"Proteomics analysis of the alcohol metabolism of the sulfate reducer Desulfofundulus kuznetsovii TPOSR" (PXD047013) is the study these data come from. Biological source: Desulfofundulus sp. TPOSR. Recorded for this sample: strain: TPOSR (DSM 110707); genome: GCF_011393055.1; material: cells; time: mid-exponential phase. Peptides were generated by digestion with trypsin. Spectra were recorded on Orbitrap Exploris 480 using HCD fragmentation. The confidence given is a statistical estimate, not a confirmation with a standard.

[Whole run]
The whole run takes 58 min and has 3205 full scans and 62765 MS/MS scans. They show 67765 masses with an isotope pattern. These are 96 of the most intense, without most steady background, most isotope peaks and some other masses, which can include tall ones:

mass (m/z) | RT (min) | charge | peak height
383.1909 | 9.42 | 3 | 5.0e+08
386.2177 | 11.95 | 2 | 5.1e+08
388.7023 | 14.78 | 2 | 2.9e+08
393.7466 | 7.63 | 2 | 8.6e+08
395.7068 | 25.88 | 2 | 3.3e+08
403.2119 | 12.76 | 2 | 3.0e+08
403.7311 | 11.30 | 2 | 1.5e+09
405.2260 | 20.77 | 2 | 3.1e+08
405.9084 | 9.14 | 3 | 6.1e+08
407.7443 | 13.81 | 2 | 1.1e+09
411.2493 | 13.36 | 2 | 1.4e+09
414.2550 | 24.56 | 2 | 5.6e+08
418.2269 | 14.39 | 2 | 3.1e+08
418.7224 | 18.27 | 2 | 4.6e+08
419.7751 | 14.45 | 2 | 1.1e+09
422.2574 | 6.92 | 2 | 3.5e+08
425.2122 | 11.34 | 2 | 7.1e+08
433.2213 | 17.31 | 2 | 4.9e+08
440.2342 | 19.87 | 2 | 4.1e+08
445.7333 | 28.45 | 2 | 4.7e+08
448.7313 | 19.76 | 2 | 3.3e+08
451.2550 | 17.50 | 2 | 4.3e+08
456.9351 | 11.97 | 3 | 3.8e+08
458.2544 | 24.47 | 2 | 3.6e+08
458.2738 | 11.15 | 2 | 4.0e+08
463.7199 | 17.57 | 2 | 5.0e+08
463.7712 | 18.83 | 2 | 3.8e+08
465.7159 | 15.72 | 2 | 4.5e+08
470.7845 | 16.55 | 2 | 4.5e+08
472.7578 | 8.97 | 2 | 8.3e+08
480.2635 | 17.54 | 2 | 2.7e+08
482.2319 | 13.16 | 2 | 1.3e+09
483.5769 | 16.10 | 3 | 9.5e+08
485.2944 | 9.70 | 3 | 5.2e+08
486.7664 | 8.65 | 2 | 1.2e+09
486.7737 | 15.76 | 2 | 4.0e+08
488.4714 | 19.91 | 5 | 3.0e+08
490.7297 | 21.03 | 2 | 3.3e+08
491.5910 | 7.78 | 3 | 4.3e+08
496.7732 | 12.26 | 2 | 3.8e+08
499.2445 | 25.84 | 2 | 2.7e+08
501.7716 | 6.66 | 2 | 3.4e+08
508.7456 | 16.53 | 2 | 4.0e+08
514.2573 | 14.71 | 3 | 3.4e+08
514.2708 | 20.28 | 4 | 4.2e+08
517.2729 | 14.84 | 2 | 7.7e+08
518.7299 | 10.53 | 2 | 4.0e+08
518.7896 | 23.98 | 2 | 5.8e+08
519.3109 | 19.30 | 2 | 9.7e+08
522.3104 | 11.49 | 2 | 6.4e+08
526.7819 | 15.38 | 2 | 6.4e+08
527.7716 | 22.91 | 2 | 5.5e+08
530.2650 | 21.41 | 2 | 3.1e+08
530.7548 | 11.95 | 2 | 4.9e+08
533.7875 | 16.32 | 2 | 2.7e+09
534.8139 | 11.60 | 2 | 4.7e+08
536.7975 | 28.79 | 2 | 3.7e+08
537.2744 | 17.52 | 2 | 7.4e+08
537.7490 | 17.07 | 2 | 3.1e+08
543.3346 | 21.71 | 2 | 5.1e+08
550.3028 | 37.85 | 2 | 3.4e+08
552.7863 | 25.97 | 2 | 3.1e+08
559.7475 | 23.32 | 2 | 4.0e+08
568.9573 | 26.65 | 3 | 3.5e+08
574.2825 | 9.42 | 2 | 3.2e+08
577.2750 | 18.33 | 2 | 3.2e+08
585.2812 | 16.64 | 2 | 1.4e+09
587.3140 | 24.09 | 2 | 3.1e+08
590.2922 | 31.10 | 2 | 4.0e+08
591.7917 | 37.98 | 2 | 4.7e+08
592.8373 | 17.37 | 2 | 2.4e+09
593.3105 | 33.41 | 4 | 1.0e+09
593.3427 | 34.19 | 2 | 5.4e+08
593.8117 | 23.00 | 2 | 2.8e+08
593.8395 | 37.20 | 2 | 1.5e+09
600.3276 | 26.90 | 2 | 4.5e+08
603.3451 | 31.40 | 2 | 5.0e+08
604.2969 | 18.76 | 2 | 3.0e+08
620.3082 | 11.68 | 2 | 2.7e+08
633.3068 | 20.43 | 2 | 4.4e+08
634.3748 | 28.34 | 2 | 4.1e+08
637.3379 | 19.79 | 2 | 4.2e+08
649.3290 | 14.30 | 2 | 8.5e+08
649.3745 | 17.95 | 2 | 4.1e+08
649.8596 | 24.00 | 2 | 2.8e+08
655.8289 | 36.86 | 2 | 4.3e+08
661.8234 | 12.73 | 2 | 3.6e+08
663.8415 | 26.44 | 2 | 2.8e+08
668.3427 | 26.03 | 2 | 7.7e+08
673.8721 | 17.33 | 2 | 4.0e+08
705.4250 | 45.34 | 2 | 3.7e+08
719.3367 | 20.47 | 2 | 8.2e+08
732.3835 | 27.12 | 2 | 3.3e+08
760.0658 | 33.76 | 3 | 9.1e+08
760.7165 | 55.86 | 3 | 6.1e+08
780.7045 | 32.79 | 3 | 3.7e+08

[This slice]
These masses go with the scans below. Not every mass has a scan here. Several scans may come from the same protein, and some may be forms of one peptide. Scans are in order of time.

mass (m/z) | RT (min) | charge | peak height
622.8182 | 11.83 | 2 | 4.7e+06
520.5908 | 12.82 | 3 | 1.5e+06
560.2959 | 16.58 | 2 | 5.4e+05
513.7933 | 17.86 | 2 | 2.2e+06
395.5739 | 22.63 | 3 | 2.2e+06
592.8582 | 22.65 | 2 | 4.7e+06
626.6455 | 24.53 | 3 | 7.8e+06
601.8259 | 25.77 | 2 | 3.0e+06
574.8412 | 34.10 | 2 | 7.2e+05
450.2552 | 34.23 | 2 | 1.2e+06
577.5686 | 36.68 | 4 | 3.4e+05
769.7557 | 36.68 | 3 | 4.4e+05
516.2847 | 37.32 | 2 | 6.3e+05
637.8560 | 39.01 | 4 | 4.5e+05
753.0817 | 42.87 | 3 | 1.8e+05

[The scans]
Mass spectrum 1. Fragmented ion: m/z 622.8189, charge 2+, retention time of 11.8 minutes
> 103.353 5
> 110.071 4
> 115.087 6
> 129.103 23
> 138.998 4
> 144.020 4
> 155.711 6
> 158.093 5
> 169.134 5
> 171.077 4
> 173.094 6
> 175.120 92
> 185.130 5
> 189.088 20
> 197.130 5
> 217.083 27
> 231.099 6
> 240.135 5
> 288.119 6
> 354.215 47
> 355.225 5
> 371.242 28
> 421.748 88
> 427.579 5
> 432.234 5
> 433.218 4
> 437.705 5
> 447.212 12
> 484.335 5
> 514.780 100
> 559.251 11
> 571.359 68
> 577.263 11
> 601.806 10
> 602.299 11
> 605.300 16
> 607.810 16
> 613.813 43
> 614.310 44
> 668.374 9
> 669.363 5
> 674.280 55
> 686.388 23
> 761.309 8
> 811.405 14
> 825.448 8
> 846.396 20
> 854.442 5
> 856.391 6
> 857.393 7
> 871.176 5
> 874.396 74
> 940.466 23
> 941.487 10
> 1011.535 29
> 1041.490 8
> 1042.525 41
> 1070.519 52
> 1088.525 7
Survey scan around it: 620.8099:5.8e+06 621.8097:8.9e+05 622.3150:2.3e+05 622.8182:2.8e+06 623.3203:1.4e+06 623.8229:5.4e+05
Assignment: SEADRDSLPVR (confidence 0.99)
Source protein: Biotin carboxylase (SAMN02745219_01776, A0A1M6GLE0, Desulfofundulus thermosubterraneus)
Peaks accounted for: 514.780 = y9(2+) | 175.120 = y1 | 421.748 = y7(2+) | 874.396 = b8 | 571.359 = y5 | 674.280 = b6 | 1070.519 = b10 | 354.215 = y3-NH3 | 614.310 = parent-NH3(2+) | 613.813 = parent-H2O(2+) | 1042.525 = a10 | 1011.535 = y9-NH3 | 371.242 = y3 | 217.083 = b2 | 686.388 = y6 | 189.088 = a2 | 846.396 = a8 | 559.251 = b5 | 668.374 = y6-H2O | 761.309 = b7 | 288.119 = b3 | 856.391 = b8-H2O | 437.705 = b8(2+) | 169.134 = int(PV-CO) | 669.363 = y6-NH3 | 197.130 = int(PV) | 158.093 = y1-NH3

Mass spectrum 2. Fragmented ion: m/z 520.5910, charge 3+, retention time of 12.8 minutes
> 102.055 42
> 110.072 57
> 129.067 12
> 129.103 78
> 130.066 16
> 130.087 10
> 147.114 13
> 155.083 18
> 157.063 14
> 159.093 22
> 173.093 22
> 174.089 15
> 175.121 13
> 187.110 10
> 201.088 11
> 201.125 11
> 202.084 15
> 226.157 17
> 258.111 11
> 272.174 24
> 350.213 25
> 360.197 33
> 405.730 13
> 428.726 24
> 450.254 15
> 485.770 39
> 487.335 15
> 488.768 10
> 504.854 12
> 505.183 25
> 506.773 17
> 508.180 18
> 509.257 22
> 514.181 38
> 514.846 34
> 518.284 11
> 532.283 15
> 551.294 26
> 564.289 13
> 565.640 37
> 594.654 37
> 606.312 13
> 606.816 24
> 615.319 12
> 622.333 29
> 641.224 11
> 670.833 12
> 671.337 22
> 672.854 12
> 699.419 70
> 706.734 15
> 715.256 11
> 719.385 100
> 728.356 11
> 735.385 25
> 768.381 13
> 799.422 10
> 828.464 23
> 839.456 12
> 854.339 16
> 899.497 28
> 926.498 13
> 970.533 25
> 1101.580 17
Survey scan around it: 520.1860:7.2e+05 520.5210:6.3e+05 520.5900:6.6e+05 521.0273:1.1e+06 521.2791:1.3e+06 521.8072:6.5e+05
Assignment: no peptide assigned

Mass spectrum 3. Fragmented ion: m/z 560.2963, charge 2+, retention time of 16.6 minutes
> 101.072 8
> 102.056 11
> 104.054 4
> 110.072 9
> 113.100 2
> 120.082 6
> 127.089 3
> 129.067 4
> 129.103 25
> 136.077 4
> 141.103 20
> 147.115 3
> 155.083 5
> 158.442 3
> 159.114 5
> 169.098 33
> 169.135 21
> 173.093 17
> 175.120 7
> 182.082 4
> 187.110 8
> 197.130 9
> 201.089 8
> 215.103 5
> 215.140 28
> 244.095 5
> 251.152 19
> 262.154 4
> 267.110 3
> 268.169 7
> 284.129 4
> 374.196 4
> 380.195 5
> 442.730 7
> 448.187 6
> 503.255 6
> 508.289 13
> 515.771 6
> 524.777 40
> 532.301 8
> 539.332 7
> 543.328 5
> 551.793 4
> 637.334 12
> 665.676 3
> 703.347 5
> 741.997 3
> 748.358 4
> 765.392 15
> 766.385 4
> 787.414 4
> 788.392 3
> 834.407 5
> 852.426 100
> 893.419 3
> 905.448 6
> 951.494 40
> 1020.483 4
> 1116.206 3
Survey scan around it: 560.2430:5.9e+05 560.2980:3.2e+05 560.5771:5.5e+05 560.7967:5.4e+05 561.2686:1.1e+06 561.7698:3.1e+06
Assignment: APVSQEFVSR (confidence 0.99)
Source protein: UPF0042 nucleotide-binding protein (SAMN02745219_00585, A0A1M6C3S6, Desulfofundulus thermosubterraneus)
Peaks accounted for: 852.426 = y7 | 951.494 = y8 | 524.777 = y9(2+) | 169.098 = b2 | 169.135 = int(PV-CO) | 141.103 = a2 | 765.392 = y6 | 508.289 = y4 | 637.334 = y5 | 102.056 = immonium E | 197.130 = int(PV) | 187.110 = int(VS) | 101.072 = immonium Q | 175.120 = y1 | 268.169 = b3 | 515.771 = y9-H2O(2+) | 120.082 = immonium F | 834.407 = y7-H2O | 159.114 = int(VS-CO) | 374.196 = y6-H2O(2+) | 262.154 = y2

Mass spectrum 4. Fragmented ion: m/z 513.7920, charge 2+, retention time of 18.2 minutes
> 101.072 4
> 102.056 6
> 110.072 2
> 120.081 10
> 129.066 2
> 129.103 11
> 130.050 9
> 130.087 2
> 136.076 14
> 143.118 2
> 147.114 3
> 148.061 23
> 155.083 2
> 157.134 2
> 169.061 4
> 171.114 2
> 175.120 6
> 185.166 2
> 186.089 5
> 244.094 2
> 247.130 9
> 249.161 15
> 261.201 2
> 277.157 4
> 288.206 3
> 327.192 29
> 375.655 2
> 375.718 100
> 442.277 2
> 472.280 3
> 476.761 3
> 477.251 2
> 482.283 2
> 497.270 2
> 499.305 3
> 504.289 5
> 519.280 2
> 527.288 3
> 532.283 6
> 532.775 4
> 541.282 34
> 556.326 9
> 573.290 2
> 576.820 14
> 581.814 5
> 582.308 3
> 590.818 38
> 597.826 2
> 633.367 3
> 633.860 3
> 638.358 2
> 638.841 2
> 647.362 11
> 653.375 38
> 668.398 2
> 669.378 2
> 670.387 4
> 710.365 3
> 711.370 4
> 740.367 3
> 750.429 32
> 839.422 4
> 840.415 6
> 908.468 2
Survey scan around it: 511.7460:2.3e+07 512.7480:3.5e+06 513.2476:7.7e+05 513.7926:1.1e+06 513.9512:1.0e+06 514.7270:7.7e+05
Assignment: YLPPGGPGIR (confidence 0.99)
Source protein: Biotin carboxylase (SAMN02745219_01776, A0A1M6GLE0, Desulfofundulus thermosubterraneus)
Peaks accounted for: 375.718 = y8(2+) | 653.375 = y7 | 750.429 = y8 | 327.192 = y7(2+) | 249.161 = a2 | 136.076 = immonium Y | 556.326 = y6 | 175.120 = y1 | 277.157 = b2 | 288.206 = y2 | 499.305 = y5 | 155.083 = int(PG) | 442.277 = y4 | 143.118 = int(GI-CO) | 171.114 = int(GI)

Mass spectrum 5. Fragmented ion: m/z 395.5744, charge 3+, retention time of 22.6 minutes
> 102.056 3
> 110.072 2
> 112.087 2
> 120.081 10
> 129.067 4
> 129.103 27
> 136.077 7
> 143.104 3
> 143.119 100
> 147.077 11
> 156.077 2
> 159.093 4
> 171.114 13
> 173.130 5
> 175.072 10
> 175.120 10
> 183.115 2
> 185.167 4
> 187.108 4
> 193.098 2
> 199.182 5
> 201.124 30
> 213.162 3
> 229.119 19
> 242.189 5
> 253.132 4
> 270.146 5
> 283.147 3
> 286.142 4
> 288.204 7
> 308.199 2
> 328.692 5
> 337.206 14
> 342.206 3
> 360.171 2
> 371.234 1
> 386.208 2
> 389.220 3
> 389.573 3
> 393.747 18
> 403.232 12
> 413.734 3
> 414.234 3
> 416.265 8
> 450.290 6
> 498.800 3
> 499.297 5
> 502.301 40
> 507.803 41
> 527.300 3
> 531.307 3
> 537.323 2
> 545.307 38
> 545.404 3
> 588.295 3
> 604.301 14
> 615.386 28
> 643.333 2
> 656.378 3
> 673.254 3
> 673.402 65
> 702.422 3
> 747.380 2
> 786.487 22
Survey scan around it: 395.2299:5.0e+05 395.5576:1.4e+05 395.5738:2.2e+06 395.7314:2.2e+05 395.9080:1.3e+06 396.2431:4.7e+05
Assignment: GIDLIKEQIR (confidence 0.99)
Source protein: Biotin carboxylase (SAMN02745219_01776, A0A1M6GLE0, Desulfofundulus thermosubterraneus)
Peaks accounted for: 143.119 = a2 | 673.402 = y5 | 507.803 = y8(2+) | 545.307 = y4 | 201.124 = int(ID-CO) | 786.487 = y6 | 229.119 = int(ID) | 393.747 = y6(2+) | 337.206 = y5(2+) | 171.114 = b2 | 175.120 = y1 | 416.265 = y3 | 288.204 = y2 | 450.290 = y7(2+) | 242.189 = int(IK) | 328.692 = y5-NH3(2+) | 286.142 = b3 | 102.056 = immonium E | 498.800 = y8-H2O(2+) | 656.378 = y5-NH3 | 527.300 = y4-H2O | 389.573 = parent-H2O(3+) | 342.206 = int(IDL) | 386.208 = int(KEQ) | 112.087 = immonium R-NH3 | 371.234 = int(IKE)

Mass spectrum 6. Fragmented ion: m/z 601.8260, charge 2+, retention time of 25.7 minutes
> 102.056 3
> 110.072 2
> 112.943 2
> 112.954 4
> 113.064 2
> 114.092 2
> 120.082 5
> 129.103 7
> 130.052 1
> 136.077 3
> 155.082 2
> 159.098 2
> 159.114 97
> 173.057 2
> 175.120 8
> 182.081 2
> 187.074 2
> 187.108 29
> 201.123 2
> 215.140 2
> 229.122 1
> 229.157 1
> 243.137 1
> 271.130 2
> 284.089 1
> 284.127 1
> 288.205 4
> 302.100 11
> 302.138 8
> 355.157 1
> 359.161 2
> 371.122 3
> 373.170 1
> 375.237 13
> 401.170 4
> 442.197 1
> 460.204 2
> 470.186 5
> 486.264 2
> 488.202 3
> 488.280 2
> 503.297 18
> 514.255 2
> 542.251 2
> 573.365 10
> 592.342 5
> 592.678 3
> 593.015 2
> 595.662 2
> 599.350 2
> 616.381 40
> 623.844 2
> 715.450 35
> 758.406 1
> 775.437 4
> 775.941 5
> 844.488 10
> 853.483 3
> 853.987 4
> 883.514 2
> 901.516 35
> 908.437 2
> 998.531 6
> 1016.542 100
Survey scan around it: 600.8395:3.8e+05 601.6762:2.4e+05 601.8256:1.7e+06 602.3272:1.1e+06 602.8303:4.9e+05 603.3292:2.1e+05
Assignment: SVDGEVLQSIR (confidence 0.99)
Source protein: UPF0042 nucleotide-binding protein (SAMN02745219_00585, A0A1M6C3S6, Desulfofundulus thermosubterraneus)
Peaks accounted for: 1016.542 = y9 | 159.114 = a2 | 616.381 = y5 | 715.450 = y6 | 901.516 = y8 | 187.108 = b2 | 503.297 = y4 | 375.237 = y3 | 302.100 = int(DGE) | 844.488 = y7 | 175.120 = y1 | 302.138 = b3 | 998.531 = y9-H2O | 470.186 = b5-H2O | 401.170 = int(VDGE) | 288.205 = y2 | 488.202 = b5 | 102.056 = immonium E | 187.074 = int(GE) | 173.057 = int(DG) | 359.161 = b4 | 599.350 = y5-NH3 | 460.204 = a5 | 201.123 = int(SI) | 229.122 = int(EV) | 284.089 = int(DGE-H2O) | 284.127 = b3-H2O

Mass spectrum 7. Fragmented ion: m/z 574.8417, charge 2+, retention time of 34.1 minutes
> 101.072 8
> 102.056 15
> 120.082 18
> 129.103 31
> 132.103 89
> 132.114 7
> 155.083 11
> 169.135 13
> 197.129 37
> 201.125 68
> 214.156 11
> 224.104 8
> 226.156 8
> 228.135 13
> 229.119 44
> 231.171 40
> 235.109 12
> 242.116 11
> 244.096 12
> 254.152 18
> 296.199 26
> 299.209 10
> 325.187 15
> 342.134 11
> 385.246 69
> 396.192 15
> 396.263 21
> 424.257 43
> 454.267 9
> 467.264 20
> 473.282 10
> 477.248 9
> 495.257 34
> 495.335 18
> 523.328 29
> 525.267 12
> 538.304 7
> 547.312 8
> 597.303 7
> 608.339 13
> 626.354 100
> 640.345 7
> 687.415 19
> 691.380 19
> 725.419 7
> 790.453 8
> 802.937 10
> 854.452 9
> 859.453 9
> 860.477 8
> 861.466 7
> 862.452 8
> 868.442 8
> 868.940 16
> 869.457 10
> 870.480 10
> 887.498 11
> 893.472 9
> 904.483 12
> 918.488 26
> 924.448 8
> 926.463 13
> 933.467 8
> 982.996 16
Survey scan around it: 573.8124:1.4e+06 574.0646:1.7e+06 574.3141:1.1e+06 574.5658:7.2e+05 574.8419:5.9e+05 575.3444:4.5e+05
Assignment: AGVPVVPGSPGVL (confidence 0.99)
Source protein: Biotin carboxylase (SAMN02745219_01776, A0A1M6GLE0, Desulfofundulus thermosubterraneus)
Peaks accounted for: 626.354 = y7 | 132.103 = y1 | 385.246 = y4 | 424.257 = b5 | 231.171 = y2 | 495.257 = int(PGSPGV) | 523.328 = b6 | 296.199 = int(VPV) | 396.263 = a5 | 254.152 = int(GVP) | 325.187 = b4 | 396.192 = int(PGSPG) | 608.339 = y7-H2O | 228.135 = b3 | 242.116 = int(PGS) | 454.267 = y5-H2O | 101.072 = a2 | 224.104 = int(PGS-H2O) | 725.419 = y8

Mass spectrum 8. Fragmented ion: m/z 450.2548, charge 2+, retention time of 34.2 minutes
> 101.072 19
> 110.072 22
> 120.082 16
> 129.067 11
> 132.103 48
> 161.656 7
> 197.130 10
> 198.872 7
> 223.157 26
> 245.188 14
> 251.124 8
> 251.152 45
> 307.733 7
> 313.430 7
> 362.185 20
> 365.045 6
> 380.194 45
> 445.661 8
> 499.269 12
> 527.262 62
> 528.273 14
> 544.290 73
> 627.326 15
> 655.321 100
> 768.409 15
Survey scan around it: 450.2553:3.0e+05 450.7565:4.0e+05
Assignment: HIEFQIL (confidence 0.98)
Source protein: Biotin carboxylase (SAMN02745219_01776, A0A1M6GLE0, Desulfofundulus thermosubterraneus)
Peaks accounted for: 655.321 = b5 | 527.262 = b4 | 132.103 = y1 | 251.152 = b2 | 380.194 = b3 | 223.157 = a2 | 110.072 = immonium H | 362.185 = b3-H2O | 101.072 = immonium Q | 120.082 = immonium F | 627.326 = a5 | 768.409 = b6 | 245.188 = y2 | 499.269 = a4

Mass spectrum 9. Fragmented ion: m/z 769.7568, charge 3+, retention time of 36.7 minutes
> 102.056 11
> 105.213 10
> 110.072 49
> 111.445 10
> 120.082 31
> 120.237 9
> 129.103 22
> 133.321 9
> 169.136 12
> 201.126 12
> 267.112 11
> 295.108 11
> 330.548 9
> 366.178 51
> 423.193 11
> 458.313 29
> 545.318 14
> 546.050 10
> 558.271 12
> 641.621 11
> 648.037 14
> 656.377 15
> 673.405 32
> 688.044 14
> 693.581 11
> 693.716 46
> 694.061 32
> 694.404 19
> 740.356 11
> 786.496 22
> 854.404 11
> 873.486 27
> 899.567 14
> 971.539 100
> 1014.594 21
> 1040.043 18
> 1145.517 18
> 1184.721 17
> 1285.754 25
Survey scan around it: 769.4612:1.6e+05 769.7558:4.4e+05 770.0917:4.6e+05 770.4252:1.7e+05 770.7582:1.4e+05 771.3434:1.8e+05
Assignment: VEHPVTEMVTGIDLIKEQIR (confidence 0.90)
Source protein: Biotin carboxylase (SAMN02745219_01776, A0A1M6GLE0, Desulfofundulus thermosubterraneus)
Peaks accounted for: 971.539 = y17(2+) | 366.178 = b3 | 110.072 = immonium H | 693.716 = y18(3+) | 673.405 = y5 | 873.486 = y15(2+) | 1285.754 = y11 | 786.496 = y6 | 1014.594 = y8 | 1184.721 = y10 | 656.377 = y5-NH3 | 899.567 = y7 | 201.126 = a2 | 267.112 = int(EH) | 102.056 = immonium E

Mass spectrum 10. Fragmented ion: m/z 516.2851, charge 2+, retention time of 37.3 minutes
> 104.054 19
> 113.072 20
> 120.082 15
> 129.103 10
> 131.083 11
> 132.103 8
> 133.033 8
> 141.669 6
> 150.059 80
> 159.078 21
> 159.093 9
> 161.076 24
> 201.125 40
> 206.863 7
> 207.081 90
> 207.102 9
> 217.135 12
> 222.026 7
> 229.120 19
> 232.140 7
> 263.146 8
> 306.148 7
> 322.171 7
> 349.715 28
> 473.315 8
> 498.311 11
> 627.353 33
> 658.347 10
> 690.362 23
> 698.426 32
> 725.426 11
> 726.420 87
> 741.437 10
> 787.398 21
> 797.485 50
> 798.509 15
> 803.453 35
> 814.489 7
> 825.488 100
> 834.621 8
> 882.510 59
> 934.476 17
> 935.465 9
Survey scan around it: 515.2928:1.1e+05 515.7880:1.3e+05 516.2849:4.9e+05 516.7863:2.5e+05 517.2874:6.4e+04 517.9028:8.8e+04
Assignment: DLIREVVGM (confidence 0.99)
Source protein: DUF458 domain-containing protein (SAMN02745219_03241, A0A1M6LTY2, Desulfofundulus thermosubterraneus)
Peaks accounted for: 825.488 = b7 | 207.081 = y2 | 726.420 = b6 | 150.059 = y1 | 882.510 = b8 | 201.125 = a2 | 803.453 = y7 | 627.353 = b5 | 698.426 = a6 | 690.362 = y6 | 104.054 = immonium M | 229.120 = b2 | 498.311 = b4 | 306.148 = y3

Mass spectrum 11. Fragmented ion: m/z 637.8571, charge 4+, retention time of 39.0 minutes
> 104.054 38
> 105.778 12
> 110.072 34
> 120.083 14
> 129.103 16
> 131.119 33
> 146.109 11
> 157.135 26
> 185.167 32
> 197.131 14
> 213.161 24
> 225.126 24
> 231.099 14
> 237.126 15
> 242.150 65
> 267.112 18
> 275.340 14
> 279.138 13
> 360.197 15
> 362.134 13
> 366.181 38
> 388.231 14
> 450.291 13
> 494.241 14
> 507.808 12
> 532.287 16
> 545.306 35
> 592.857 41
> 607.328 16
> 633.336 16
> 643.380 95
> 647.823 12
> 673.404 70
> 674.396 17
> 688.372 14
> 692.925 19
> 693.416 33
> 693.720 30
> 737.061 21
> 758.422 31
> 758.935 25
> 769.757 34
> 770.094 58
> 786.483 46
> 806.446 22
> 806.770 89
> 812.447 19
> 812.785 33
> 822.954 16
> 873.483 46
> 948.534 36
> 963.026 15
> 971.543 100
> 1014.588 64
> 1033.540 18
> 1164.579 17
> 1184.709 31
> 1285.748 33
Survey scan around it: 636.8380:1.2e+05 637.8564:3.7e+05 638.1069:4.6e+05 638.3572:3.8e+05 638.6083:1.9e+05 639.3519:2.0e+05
Against scan 9, this peptide measures about 241.15 Da heavier. Shared peaks include scan 9's y5, y6, y8, y10, y11, y15(2+), y17(2+) and y18(3+). Moved by the same mass: that scan's b3 to 607.328 (b5 here).
Assignment: IQVEHPVTEMVTGIDLIKEQIR (confidence 0.99)
Source protein: Biotin carboxylase (SAMN02745219_01776, A0A1M6GLE0, Desulfofundulus thermosubterraneus)
Peaks accounted for: 971.543 = y17(2+) | 643.380 = y11(2+) | 673.404 = y5 | 242.150 = b2 | 1014.588 = y8 | 770.094 = y20(3+) iso1 | 873.483 = y15(2+) | 786.483 = y6 | 592.857 = y10(2+) | 104.054 = immonium M | 366.181 = int(VEH) | 545.306 = y4 | 110.072 = immonium H | 769.757 = y20(3+) | 812.785 = y21(3+) iso1 | 1285.748 = y11 | 758.422 = y13(2+) | 1184.709 = y10 | 693.720 = y18(3+) | 225.126 = b2-NH3 | 812.447 = y21(3+) | 692.925 = y12(2+) | 1033.540 = b9 | 267.112 = int(EH) | 1164.579 = b10 | 607.328 = b5 | 822.954 = y14(2+) | 963.026 = y17-NH3(2+) | 197.131 = int(PV) | 231.099 = int(TE) | 494.241 = int(QVEH) | 450.291 = y7(2+) | 507.808 = y8(2+)

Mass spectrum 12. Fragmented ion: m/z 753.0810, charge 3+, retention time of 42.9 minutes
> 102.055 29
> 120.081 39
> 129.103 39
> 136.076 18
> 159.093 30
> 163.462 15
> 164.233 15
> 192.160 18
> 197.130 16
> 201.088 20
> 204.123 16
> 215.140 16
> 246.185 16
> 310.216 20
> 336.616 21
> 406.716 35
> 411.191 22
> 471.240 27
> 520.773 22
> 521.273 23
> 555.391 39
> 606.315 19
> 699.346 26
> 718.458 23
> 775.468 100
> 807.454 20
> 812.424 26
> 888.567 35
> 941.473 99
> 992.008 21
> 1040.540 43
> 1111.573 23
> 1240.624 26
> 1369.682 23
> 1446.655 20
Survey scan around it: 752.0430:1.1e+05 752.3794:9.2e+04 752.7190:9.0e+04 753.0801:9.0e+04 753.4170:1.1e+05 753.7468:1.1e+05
Assignment: RDVQEALEVAEEIGYPVLVK (confidence 0.99)
Source protein: Biotin carboxylase (SAMN02745219_01776, A0A1M6GLE0, Desulfofundulus thermosubterraneus)
Peaks accounted for: 775.468 = y7 | 941.473 = b8 | 1040.540 = b9 | 555.391 = y5 | 129.103 = y1-H2O | 888.567 = y8 | 406.716 = b7(2+) | 102.055 = immonium E | 471.240 = b8(2+) | 699.346 = b6 | 812.424 = b7 | 1240.624 = b11 | 1369.682 = b12 | 521.273 = b9(2+) iso1 | 718.458 = y6 | 1111.573 = b10 | 520.773 = b9(2+) | 201.088 = int(EA) | 310.216 = int(PVL) | 136.076 = immonium Y | 197.130 = int(PV) | 246.185 = y2

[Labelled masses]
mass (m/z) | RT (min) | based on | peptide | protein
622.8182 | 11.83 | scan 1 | SEADRDSLPVR | Biotin carboxylase (A0A1M6GLE0)
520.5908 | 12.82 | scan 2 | not assigned | -
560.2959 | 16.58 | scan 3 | APVSQEFVSR | UPF0042 nucleotide-binding protein (A0A1M6C3S6)
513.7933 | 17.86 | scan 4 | YLPPGGPGIR | Biotin carboxylase (A0A1M6GLE0)
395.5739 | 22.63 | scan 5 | GIDLIKEQIR | Biotin carboxylase (A0A1M6GLE0)
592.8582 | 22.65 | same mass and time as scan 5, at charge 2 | GIDLIKEQIR | Biotin carboxylase (A0A1M6GLE0)
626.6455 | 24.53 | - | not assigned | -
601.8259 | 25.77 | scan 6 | SVDGEVLQSIR | UPF0042 nucleotide-binding protein (A0A1M6C3S6)
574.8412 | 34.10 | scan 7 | AGVPVVPGSPGVL | Biotin carboxylase (A0A1M6GLE0)
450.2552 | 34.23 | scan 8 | HIEFQIL | Biotin carboxylase (A0A1M6GLE0)
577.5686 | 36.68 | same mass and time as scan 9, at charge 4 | VEHPVTEMVTGIDLIKEQIR | Biotin carboxylase (A0A1M6GLE0)
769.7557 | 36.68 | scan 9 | VEHPVTEMVTGIDLIKEQIR | Biotin carboxylase (A0A1M6GLE0)
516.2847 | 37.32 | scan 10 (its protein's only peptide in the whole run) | DLIREVVGM | DUF458 domain-containing protein (A0A1M6LTY2) (rests on one peptide)
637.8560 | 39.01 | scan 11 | IQVEHPVTEMVTGIDLIKEQIR | Biotin carboxylase (A0A1M6GLE0)
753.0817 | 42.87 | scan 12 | RDVQEALEVAEEIGYPVLVK | Biotin carboxylase (A0A1M6GLE0)

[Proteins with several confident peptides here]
- Scans 1, 4, 5, 7, 8, 9, 11 and 12: 8 peptides of Biotin carboxylase (SAMN02745219_01776, A0A1M6GLE0, Desulfofundulus thermosubterraneus). These scans cover residues 33-43, 126-158, 208-214, 293-314 and 358-367 of its 448 residues.
- Scans 3 and 6: 2 peptides of UPF0042 nucleotide-binding protein (SAMN02745219_00585, A0A1M6C3S6, Desulfofundulus thermosubterraneus). These scans cover residues 109-119 and 214-223 of its 283 residues.